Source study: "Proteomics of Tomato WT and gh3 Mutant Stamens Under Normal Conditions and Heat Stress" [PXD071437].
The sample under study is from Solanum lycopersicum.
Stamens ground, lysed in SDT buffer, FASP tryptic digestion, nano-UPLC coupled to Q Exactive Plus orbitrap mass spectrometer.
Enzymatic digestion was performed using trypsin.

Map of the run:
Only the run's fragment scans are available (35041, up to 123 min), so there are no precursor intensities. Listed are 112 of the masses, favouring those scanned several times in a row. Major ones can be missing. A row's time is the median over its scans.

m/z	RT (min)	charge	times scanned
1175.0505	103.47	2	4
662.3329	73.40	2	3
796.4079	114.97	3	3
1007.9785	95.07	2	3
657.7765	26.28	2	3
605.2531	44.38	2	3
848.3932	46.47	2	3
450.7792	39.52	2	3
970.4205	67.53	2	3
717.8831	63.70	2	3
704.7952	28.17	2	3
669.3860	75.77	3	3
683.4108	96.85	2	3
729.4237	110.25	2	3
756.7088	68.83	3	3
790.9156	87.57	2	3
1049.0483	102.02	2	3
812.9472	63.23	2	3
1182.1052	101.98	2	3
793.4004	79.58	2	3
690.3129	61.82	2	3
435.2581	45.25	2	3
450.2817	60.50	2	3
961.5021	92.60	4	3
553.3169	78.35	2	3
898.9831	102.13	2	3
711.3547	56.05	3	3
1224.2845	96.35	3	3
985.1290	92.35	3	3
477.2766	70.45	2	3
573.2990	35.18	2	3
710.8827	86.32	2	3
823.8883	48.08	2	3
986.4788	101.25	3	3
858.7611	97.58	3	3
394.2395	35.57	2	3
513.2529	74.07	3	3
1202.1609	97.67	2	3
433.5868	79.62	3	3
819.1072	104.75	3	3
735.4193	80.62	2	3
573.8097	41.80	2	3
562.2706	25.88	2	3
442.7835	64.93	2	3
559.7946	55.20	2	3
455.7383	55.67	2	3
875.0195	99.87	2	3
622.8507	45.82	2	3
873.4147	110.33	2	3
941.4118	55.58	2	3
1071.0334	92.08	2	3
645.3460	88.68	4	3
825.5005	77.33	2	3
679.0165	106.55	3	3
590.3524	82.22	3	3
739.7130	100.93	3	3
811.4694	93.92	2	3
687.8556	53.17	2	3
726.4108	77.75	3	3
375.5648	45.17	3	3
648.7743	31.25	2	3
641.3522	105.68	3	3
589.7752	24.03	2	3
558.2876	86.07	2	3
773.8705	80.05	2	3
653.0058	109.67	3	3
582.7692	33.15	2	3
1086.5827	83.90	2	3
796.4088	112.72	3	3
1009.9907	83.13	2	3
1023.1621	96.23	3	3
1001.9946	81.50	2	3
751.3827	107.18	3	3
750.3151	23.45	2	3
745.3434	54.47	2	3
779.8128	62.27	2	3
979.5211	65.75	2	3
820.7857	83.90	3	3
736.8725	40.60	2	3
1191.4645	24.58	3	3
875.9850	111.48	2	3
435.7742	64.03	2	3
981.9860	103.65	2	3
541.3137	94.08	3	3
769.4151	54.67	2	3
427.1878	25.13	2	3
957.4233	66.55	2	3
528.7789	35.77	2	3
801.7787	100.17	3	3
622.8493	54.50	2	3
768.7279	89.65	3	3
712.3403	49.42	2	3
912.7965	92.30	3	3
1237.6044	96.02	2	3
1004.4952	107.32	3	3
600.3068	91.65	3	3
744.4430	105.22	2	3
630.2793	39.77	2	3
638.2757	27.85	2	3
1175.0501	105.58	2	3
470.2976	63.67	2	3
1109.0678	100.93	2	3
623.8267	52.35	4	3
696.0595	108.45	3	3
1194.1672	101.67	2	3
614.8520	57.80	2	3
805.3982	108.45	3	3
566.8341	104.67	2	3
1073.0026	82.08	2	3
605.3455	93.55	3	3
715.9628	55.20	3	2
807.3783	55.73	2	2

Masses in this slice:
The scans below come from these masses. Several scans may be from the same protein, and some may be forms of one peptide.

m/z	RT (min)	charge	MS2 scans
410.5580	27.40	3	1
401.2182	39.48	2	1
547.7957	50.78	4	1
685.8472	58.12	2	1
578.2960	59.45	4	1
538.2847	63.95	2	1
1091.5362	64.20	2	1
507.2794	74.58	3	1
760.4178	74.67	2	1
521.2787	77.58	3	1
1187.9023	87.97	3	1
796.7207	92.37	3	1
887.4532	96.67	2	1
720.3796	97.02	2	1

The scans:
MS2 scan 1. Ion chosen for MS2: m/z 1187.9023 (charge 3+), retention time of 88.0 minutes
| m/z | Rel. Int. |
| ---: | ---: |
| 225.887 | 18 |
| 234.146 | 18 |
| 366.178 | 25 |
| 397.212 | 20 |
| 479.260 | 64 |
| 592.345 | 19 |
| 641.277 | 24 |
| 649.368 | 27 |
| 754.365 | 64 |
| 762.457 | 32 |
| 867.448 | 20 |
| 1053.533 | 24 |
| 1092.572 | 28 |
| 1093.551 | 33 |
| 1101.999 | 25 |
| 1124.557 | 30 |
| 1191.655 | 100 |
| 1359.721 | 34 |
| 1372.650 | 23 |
Peptide: IHDLIGINTDVPAPDM[Oxidation]GTNAQTM[Oxidation]AWILDEYSK (confidence 0.99)
What each peak is:
234.146 → y2
366.178 → b3
397.212 → y3
479.260 → b4
592.345 → b5
641.277 → y5
649.368 → b6
754.365 → y6
762.457 → b7
867.448 → y7
1053.533 → y8
1092.572 → b10
1101.999 → y19²⁺
1124.557 → y9
1191.655 → b11
1359.721 → b13
1372.650 → y11

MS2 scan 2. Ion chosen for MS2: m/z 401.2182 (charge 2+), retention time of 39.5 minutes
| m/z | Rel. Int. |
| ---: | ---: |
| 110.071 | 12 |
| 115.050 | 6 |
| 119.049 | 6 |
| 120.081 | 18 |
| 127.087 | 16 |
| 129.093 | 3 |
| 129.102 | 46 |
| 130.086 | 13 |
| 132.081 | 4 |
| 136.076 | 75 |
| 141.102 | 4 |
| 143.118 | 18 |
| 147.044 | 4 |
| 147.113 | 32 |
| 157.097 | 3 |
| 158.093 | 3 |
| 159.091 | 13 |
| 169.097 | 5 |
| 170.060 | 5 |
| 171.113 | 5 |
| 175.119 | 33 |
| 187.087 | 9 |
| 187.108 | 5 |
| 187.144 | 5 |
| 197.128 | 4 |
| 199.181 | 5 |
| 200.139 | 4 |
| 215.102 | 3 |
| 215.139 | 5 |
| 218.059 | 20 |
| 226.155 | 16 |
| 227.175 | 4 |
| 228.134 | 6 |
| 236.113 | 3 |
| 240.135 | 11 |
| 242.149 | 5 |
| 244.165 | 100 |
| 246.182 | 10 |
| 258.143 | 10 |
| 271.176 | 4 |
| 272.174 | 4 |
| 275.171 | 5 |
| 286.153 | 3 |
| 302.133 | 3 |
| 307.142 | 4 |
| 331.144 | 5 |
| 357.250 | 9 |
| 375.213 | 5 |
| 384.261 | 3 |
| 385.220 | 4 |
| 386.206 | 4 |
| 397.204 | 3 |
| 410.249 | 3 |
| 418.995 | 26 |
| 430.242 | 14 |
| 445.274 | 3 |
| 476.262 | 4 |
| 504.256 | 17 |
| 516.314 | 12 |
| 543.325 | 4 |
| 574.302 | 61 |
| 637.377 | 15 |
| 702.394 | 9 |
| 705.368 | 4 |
Peptide: GGIGC[Carbamidomethyl]IPK (confidence 0.65); or something unlisted (confidence 0.35)
What each peak is:
115.050 → b2
129.102 → y1-H2O
130.086 → y1-NH3
147.113 → y1
200.139 → a3
226.155 → y2-H2O
228.134 → b3
244.165 → y2
331.144 → internal IGC[Carbamidomethyl]
357.250 → y3
574.302 → y5

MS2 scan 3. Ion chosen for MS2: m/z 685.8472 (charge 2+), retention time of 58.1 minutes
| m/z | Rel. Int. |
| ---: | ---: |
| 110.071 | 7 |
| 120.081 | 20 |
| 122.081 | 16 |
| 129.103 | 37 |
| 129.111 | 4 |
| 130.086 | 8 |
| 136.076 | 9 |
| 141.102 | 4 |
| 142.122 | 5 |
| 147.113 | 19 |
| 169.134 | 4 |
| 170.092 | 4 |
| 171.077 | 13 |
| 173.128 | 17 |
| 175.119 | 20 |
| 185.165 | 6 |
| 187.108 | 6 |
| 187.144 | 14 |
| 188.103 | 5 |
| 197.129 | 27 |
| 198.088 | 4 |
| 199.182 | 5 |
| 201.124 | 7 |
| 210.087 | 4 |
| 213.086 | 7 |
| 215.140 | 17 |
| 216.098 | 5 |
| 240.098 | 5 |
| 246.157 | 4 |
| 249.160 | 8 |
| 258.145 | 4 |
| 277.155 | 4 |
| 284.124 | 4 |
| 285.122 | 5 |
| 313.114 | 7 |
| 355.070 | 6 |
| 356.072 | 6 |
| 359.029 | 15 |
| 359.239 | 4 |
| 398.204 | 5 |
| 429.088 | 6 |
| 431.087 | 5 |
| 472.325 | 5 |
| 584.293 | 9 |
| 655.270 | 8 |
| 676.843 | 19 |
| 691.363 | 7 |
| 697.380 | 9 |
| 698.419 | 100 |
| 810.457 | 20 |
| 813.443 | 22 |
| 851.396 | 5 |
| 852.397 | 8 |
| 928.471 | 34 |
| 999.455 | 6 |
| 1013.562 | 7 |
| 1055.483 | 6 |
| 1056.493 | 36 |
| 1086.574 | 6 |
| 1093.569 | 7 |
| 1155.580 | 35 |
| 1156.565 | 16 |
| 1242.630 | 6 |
Peptide: QSGGLDDPEILAR (confidence 0.99)
What each peak is:
175.119 → y1
188.103 → a2
198.088 → b2-H2O
216.098 → b2
246.157 → y2
313.114 → b4-NH3
359.239 → y3
472.325 → y4
655.270 → b7-H2O
676.843 → prec-H2O²⁺
698.419 → y6
813.443 → y7
928.471 → y8
1242.630 → y12

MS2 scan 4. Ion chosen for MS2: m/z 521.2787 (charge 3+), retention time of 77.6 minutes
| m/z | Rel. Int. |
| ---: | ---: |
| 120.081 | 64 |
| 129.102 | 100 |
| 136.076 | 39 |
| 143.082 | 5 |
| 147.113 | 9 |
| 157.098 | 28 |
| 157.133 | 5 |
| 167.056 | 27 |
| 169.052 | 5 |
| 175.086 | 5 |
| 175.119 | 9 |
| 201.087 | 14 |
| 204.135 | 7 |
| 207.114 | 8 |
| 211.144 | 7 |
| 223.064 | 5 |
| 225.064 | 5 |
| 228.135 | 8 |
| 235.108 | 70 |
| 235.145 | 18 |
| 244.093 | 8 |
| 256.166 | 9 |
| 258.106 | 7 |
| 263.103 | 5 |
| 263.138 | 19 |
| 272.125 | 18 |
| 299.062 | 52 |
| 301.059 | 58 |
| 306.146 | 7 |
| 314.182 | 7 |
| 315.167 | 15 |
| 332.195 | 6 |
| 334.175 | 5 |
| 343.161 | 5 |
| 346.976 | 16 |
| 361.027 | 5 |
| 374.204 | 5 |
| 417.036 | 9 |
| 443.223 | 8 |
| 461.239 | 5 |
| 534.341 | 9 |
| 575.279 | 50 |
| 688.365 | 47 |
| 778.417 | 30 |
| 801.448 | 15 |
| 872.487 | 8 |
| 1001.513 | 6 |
Peptide: GVVYAAEALLNEQGK (confidence 0.99)
What each peak is:
129.102 → a2
136.076 → immonium Y
143.082 → internal AA
147.113 → y1
157.098 → b2
201.087 → internal AE
204.135 → y2
207.114 → internal YA-CO
228.135 → internal LN
235.108 → internal YA
235.145 → internal VY-CO
244.093 → internal NE
256.166 → b3
263.138 → internal VY
272.125 → internal AAE
306.146 → internal YAA
314.182 → y3-H2O
315.167 → y3-NH3
332.195 → y3
334.175 → internal VYA
343.161 → internal AAEA
443.223 → y4-H2O
461.239 → y4
575.279 → y5
688.365 → y6
801.448 → y7
872.487 → y8

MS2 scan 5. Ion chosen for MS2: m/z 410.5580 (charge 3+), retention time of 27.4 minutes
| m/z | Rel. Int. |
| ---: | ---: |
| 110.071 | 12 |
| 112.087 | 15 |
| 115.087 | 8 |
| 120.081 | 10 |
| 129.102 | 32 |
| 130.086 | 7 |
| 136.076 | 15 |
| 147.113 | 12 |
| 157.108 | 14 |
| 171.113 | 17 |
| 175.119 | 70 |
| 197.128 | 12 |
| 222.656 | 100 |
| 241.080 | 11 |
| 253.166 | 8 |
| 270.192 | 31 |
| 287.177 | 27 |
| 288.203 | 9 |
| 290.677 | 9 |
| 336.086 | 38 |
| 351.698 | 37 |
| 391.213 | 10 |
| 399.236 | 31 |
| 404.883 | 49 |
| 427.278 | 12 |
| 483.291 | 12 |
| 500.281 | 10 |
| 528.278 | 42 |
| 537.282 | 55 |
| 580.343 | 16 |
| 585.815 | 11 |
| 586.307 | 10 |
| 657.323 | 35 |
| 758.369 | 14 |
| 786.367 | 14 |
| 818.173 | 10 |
Peptide: RLEEEELRR (confidence 0.99)
What each peak is:
112.087 → immonium R-NH3
157.108 → y1-H2O
175.119 → y1
222.656 → y3²⁺
253.166 → b2-NH3
270.192 → b2
287.177 → y4²⁺
351.698 → y5²⁺
399.236 → b3
404.883 → prec-NH3³⁺
427.278 → y3-NH3
500.281 → a4
528.278 → b4
537.282 → y8²⁺
657.323 → b5
758.369 → a6
786.367 → b6

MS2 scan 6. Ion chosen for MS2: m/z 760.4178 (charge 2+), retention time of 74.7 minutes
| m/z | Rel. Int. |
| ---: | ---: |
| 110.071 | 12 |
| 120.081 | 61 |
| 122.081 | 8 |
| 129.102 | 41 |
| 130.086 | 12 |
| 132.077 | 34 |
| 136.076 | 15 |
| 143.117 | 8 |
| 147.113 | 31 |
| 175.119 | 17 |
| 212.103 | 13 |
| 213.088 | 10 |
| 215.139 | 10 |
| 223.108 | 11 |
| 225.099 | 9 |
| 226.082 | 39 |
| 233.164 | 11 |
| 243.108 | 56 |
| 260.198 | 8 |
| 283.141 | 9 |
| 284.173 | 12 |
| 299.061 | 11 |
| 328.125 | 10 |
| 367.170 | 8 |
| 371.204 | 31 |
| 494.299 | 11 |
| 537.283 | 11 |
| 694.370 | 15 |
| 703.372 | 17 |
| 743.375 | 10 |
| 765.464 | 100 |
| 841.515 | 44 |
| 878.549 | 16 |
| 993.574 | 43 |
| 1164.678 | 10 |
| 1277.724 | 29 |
Peptide: NQNGLDIPALLSHK (confidence 0.99)
What each peak is:
110.071 → immonium H
129.102 → y1-H2O
130.086 → y1-NH3
147.113 → y1
225.099 → b2-H2O
226.082 → b2-NH3
243.108 → b2
284.173 → y2
371.204 → y3
765.464 → y7
878.549 → y8
993.574 → y9
1277.724 → y12

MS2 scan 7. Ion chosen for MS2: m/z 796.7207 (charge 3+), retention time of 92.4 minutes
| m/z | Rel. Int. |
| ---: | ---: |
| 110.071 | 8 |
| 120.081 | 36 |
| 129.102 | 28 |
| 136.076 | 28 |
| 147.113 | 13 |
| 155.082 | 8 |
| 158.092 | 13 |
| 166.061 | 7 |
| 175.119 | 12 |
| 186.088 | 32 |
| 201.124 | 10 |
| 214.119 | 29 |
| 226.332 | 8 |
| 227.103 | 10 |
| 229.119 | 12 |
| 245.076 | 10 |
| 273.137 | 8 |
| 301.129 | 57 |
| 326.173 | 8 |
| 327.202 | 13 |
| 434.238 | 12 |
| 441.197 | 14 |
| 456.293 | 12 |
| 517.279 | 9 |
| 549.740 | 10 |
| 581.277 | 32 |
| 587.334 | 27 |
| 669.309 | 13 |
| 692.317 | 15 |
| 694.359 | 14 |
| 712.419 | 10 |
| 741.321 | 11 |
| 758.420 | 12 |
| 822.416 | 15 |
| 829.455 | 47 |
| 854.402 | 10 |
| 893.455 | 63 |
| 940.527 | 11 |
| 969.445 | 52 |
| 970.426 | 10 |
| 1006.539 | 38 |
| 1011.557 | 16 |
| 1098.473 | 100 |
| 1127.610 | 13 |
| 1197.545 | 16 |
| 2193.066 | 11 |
Peptide: YHPEVDLDEVNALAQLM[Oxidation]TWK (confidence 0.99)
What each peak is:
110.071 → immonium H
129.102 → y1-H2O
136.076 → immonium Y
147.113 → y1
158.092 → internal NA-CO
186.088 → internal NA
201.124 → internal EV-CO
214.119 → internal VN
227.103 → internal PE
229.119 → internal EV
245.076 → internal DE
273.137 → a2
301.129 → b2
326.173 → internal PEV
434.238 → y3
441.197 → internal PEVD
517.279 → y4-CH4SO
549.740 → b9²⁺
581.277 → y4
669.309 → internal PEVDLD
694.359 → y5
741.321 → b6
758.420 → y6-CH4SO
822.416 → y6
829.455 → y7-CH4SO
854.402 → b7
893.455 → y7
1006.539 → y8
1098.473 → b9
1197.545 → b10

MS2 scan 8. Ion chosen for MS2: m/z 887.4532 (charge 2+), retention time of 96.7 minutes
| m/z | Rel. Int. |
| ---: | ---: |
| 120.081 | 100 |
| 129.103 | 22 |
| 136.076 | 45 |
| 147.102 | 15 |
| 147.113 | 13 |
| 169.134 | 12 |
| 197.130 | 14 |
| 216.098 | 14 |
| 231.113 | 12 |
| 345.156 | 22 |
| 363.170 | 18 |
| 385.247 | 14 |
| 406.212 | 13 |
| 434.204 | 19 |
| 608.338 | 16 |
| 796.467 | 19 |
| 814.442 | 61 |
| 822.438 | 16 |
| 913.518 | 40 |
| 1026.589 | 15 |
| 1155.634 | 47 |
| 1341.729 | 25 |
Peptide: no peptide assigned

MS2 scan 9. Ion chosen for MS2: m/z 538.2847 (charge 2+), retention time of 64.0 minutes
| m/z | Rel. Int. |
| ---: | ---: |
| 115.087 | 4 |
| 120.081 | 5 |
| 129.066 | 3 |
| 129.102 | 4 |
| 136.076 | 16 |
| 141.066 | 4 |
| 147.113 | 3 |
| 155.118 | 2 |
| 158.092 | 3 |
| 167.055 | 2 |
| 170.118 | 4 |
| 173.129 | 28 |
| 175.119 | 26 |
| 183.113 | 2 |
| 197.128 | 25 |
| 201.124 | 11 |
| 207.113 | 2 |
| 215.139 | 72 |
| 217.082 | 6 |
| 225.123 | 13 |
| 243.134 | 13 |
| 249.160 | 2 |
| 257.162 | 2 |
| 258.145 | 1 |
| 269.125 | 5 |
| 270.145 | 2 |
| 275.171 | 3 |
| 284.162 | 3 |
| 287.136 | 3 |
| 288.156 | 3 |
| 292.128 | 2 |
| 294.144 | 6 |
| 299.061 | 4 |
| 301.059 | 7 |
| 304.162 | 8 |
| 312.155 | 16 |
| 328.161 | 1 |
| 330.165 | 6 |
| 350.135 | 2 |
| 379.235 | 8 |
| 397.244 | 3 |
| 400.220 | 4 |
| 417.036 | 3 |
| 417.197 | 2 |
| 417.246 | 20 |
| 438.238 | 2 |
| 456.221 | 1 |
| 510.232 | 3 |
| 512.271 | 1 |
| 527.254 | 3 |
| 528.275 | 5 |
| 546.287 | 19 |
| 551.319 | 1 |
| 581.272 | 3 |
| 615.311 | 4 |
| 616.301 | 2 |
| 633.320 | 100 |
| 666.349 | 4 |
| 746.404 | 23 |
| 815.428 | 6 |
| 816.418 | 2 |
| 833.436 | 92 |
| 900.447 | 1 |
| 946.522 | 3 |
Peptide: ELSLSELER (confidence 0.99)
What each peak is:
158.092 → y1-NH3
173.129 → internal LS-CO
175.119 → y1
183.113 → internal LS-H2O
201.124 → internal LS
215.139 → a2
217.082 → internal SE
225.123 → b2-H2O
243.134 → b2
270.145 → internal SLS-H2O
287.136 → y2-NH3
288.156 → internal SLS
304.162 → y2
312.155 → b3-H2O
330.165 → b3
400.220 → y3-NH3
417.197 → internal SLSE
417.246 → y3
512.271 → b5-H2O
528.275 → y4-H2O
546.287 → y4
615.311 → y5-H2O
633.320 → y5
746.404 → y6
815.428 → y7-H2O
833.436 → y7
946.522 → y8

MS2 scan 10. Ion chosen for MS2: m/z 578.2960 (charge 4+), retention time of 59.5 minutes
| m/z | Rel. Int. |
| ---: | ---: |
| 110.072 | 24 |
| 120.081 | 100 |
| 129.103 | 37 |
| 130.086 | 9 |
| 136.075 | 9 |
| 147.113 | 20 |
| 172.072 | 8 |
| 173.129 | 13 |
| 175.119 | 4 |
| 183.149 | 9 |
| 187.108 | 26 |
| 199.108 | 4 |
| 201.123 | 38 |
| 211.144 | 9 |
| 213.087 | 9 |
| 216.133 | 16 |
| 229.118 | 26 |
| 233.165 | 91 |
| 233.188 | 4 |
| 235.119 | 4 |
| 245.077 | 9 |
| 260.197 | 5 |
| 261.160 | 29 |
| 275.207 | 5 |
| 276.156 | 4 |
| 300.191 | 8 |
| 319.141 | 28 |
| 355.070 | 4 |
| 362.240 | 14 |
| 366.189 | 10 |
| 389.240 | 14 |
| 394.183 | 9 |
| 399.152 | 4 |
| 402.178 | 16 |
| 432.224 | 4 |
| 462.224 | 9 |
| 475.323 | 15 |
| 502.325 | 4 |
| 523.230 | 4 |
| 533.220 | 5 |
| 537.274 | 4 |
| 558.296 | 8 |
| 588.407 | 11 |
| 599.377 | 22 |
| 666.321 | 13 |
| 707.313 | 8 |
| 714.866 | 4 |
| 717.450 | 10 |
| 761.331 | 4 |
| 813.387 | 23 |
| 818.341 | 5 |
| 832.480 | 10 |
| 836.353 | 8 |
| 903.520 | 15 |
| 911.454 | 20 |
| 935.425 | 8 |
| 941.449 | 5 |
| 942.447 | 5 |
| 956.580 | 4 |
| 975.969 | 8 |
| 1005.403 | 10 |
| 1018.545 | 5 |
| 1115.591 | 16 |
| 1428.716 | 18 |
Peptide: FIVEAANHPTDPDADEILSKK (confidence 0.99)
What each peak is:
110.072 → immonium H
120.081 → immonium F
129.103 → y1-H2O
130.086 → y1-NH3
147.113 → y1
173.129 → internal LS-CO
199.108 → internal PT
201.123 → internal LS
213.087 → internal DP
216.133 → internal SK
229.118 → internal VE
233.165 → a2
235.119 → internal HP
245.077 → internal DE
261.160 → b2
275.207 → y2
362.240 → y3
394.183 → internal AANH
399.152 → internal DPDA
475.323 → y4
558.296 → y10²⁺
588.407 → y5
714.866 → y13²⁺
717.450 → y6
832.480 → y7
903.520 → y8
911.454 → y17²⁺
975.969 → y18²⁺
1018.545 → y9
1115.591 → y10
1428.716 → y13
Likely also present: TYHMIDEDEPILEK [z=3] - y2 276.156, y3 389.240, b3 402.178, y4 502.325, b4 533.220, y5 599.377, b6 761.331, b8 1005.403

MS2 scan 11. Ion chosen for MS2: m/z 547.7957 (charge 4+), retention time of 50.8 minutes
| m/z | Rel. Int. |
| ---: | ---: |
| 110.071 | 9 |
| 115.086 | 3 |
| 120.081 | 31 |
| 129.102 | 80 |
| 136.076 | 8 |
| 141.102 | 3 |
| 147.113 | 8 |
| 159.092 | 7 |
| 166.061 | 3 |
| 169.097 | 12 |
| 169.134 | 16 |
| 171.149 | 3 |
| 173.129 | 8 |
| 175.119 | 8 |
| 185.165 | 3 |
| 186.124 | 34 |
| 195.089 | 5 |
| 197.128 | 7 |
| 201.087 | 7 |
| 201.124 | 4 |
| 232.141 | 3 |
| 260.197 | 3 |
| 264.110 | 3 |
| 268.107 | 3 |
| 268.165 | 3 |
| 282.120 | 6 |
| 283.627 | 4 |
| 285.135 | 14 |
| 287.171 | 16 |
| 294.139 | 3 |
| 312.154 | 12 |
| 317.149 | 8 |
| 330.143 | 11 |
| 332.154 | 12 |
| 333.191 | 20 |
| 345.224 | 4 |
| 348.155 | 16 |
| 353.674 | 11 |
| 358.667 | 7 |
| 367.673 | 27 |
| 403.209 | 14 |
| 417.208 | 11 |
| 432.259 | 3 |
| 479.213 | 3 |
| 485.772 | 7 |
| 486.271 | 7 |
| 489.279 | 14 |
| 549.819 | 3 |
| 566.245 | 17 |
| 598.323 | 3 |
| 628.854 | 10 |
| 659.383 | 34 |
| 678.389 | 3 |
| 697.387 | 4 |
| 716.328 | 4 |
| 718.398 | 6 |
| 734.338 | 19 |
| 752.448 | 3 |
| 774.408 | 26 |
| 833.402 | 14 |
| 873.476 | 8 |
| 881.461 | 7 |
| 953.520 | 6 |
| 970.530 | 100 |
Peptide: FHGHSPAVVTGKPVDLGGSLGR (confidence 0.99)
What each peak is:
110.071 → immonium H
120.081 → immonium F
141.102 → internal PA-CO
169.097 → internal PA
169.134 → internal PV-CO
173.129 → internal VT-CO
175.119 → y1
186.124 → internal GK
195.089 → internal HG
197.128 → internal PV
201.124 → internal VT
232.141 → y2
264.110 → internal GHS-H2O
268.165 → internal PAV
282.120 → internal GHS
283.627 → b5²⁺
285.135 → b2
287.171 → internal TGK
312.154 → internal PVD
332.154 → b6²⁺
345.224 → y3
358.667 → b7-H2O²⁺
367.673 → b7²⁺
417.208 → b8²⁺
432.259 → y4
479.213 → b4
485.772 → y10²⁺
486.271 → y10²⁺+i
489.279 → y5
549.819 → y11²⁺
566.245 → b5
628.854 → y13²⁺
659.383 → y7
678.389 → y14²⁺
716.328 → b7-H2O
734.338 → b7
774.408 → y8
833.402 → b8
873.476 → y9
953.520 → y10-NH3
970.530 → y10

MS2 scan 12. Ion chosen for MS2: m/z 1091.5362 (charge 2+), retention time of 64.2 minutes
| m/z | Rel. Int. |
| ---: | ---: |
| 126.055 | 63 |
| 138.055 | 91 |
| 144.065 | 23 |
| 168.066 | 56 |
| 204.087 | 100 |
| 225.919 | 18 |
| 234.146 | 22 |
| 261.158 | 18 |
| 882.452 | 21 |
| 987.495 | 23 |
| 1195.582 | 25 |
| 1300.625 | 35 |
Compared with scan 10, the neutral mass is about 128.10 Da lighter. The peaks in common include that scan's b2. Shifted by that mass: scan 10's y3 to 234.146 (y2 here), y10 to 987.495 (y9 here), y13 to 1300.625 (y12 here).
Peptide: FIVEAANHPTDPDADEILSK (confidence 0.60); or something unlisted (confidence 0.40)
What each peak is:
234.146 → y2
261.158 → b2
882.452 → b8
987.495 → y9
1195.582 → b11
1300.625 → y12

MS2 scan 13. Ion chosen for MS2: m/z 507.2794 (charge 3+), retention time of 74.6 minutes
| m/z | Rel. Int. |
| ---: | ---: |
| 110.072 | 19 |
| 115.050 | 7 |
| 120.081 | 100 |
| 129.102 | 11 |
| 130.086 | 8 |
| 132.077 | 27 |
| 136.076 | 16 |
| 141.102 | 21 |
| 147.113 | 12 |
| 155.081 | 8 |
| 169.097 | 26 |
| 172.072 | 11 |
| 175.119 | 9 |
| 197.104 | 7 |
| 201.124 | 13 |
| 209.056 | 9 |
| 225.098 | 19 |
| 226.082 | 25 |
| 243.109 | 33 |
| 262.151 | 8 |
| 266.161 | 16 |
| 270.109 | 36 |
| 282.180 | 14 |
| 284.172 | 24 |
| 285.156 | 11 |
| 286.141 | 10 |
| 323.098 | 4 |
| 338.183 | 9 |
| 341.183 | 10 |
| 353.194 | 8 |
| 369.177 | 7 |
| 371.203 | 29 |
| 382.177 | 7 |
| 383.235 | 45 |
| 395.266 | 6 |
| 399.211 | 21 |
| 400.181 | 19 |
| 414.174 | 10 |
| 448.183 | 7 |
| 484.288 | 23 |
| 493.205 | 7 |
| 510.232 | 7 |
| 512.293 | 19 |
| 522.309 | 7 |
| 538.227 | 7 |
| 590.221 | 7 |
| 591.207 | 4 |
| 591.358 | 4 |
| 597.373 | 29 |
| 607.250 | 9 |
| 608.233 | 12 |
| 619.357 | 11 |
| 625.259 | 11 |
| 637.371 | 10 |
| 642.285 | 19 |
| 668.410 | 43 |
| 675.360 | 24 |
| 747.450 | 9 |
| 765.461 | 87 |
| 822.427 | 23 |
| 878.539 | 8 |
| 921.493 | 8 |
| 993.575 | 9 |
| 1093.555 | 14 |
The same neutral mass as scan 6, in a different charge state and at about the same time. The peaks in common include scan 6's b2, y1, y2, y3, y7, y8 and y9.
Peptide: NQNGLDIPALLSHK (confidence 0.99)
What each peak is:
110.072 → immonium H
129.102 → y1-H2O
130.086 → y1-NH3
141.102 → internal PA-CO
147.113 → y1
169.097 → internal PA
172.072 → internal NG
201.124 → internal LS
225.098 → b2-H2O
226.082 → b2-NH3
243.109 → b2
266.161 → y2-H2O
282.180 → internal IPA
284.172 → y2
285.156 → internal NGL
286.141 → internal GLD
338.183 → internal LSH
353.194 → y3-H2O
371.203 → y3
383.235 → y7²⁺
395.266 → internal IPAL
400.181 → internal NGLD
414.174 → b4
484.288 → y4
510.232 → b5-NH3
597.373 → y5
619.357 → internal PALLSH
625.259 → b6-NH3
642.285 → b6
668.410 → y6
747.450 → y7-H2O
765.461 → y7
878.539 → y8
993.575 → y9

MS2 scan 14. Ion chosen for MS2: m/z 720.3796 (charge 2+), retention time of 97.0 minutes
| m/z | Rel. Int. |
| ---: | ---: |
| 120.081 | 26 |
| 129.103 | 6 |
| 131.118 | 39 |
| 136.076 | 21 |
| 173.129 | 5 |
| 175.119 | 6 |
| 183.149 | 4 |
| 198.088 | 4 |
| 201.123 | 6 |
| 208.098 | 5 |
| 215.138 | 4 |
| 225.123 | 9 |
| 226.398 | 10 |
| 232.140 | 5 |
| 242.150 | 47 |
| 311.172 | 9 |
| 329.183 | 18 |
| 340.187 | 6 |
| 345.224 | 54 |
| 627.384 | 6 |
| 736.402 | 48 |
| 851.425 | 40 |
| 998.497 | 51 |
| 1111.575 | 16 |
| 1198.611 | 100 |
Peptide: LQSLFDYIDIGR (confidence 0.99)
What each peak is:
120.081 → immonium F
136.076 → immonium Y
173.129 → internal SL-CO
175.119 → y1
201.123 → internal SL
225.123 → b2-NH3
232.140 → y2
242.150 → b2
311.172 → b3-H2O
329.183 → b3
345.224 → y3
736.402 → y6
851.425 → y7
998.497 → y8
1111.575 → y9
1198.611 → y10

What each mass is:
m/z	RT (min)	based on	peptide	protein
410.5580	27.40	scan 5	RLEEEELRR	UBX domain-containing protein (A0A3Q7HVR7)
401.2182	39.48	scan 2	GGIGC[Carbamidomethyl]IPK (uncertain)	Glutamate dehydrogenase (A0A3Q7GMG1), if the peptide is right
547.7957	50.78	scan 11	FHGHSPAVVTGKPVDLGGSLGR	Glutamate dehydrogenase (A0A3Q7GMG1)
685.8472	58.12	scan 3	QSGGLDDPEILAR	SlCBL2
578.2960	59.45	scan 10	FIVEAANHPTDPDADEILSKK	Glutamate dehydrogenase (A0A3Q7GMG1)
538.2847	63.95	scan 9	ELSLSELER	Glutamate dehydrogenase (A0A3Q7GMG1)
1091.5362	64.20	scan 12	FIVEAANHPTDPDADEILSK (uncertain)	Glutamate dehydrogenase (A0A3Q7GMG1), if the peptide is right
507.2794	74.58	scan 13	NQNGLDIPALLSHK	Glutamate dehydrogenase (A0A3Q7GMG1)
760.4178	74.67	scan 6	NQNGLDIPALLSHK	Glutamate dehydrogenase (A0A3Q7GMG1)
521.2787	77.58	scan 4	GVVYAAEALLNEQGK	Glutamate dehydrogenase (A0A3Q7GMG1)
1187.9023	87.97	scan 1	IHDLIGINTDVPAPDM[Oxidation]GTNAQTM[Oxidation]AWILDEYSK	Glutamate dehydrogenase (A0A3Q7GMG1)
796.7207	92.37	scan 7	YHPEVDLDEVNALAQLM[Oxidation]TWK	Glutamate dehydrogenase (A0A3Q7GMG1)
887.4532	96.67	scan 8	not assigned	-
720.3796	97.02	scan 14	LQSLFDYIDIGR	UBX domain-containing protein (A0A3Q7HVR7)

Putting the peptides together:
- Scans 1, 4, 6, 7, 9, 10, 11 and 13: 7 peptides of Glutamate dehydrogenase (A0A3Q7GMG1). These scans cover residues 7-26, 47-55, 64-117, 124-138, 180-193 and 242-262 of its 347 residues. Scans 2 and 12 may belong here too.
- Scans 5 and 14: 2 peptides of UBX domain-containing protein (LOC101244402, A0A3Q7HVR7). These scans cover residues 483-491 and 544-555 of its 599 residues.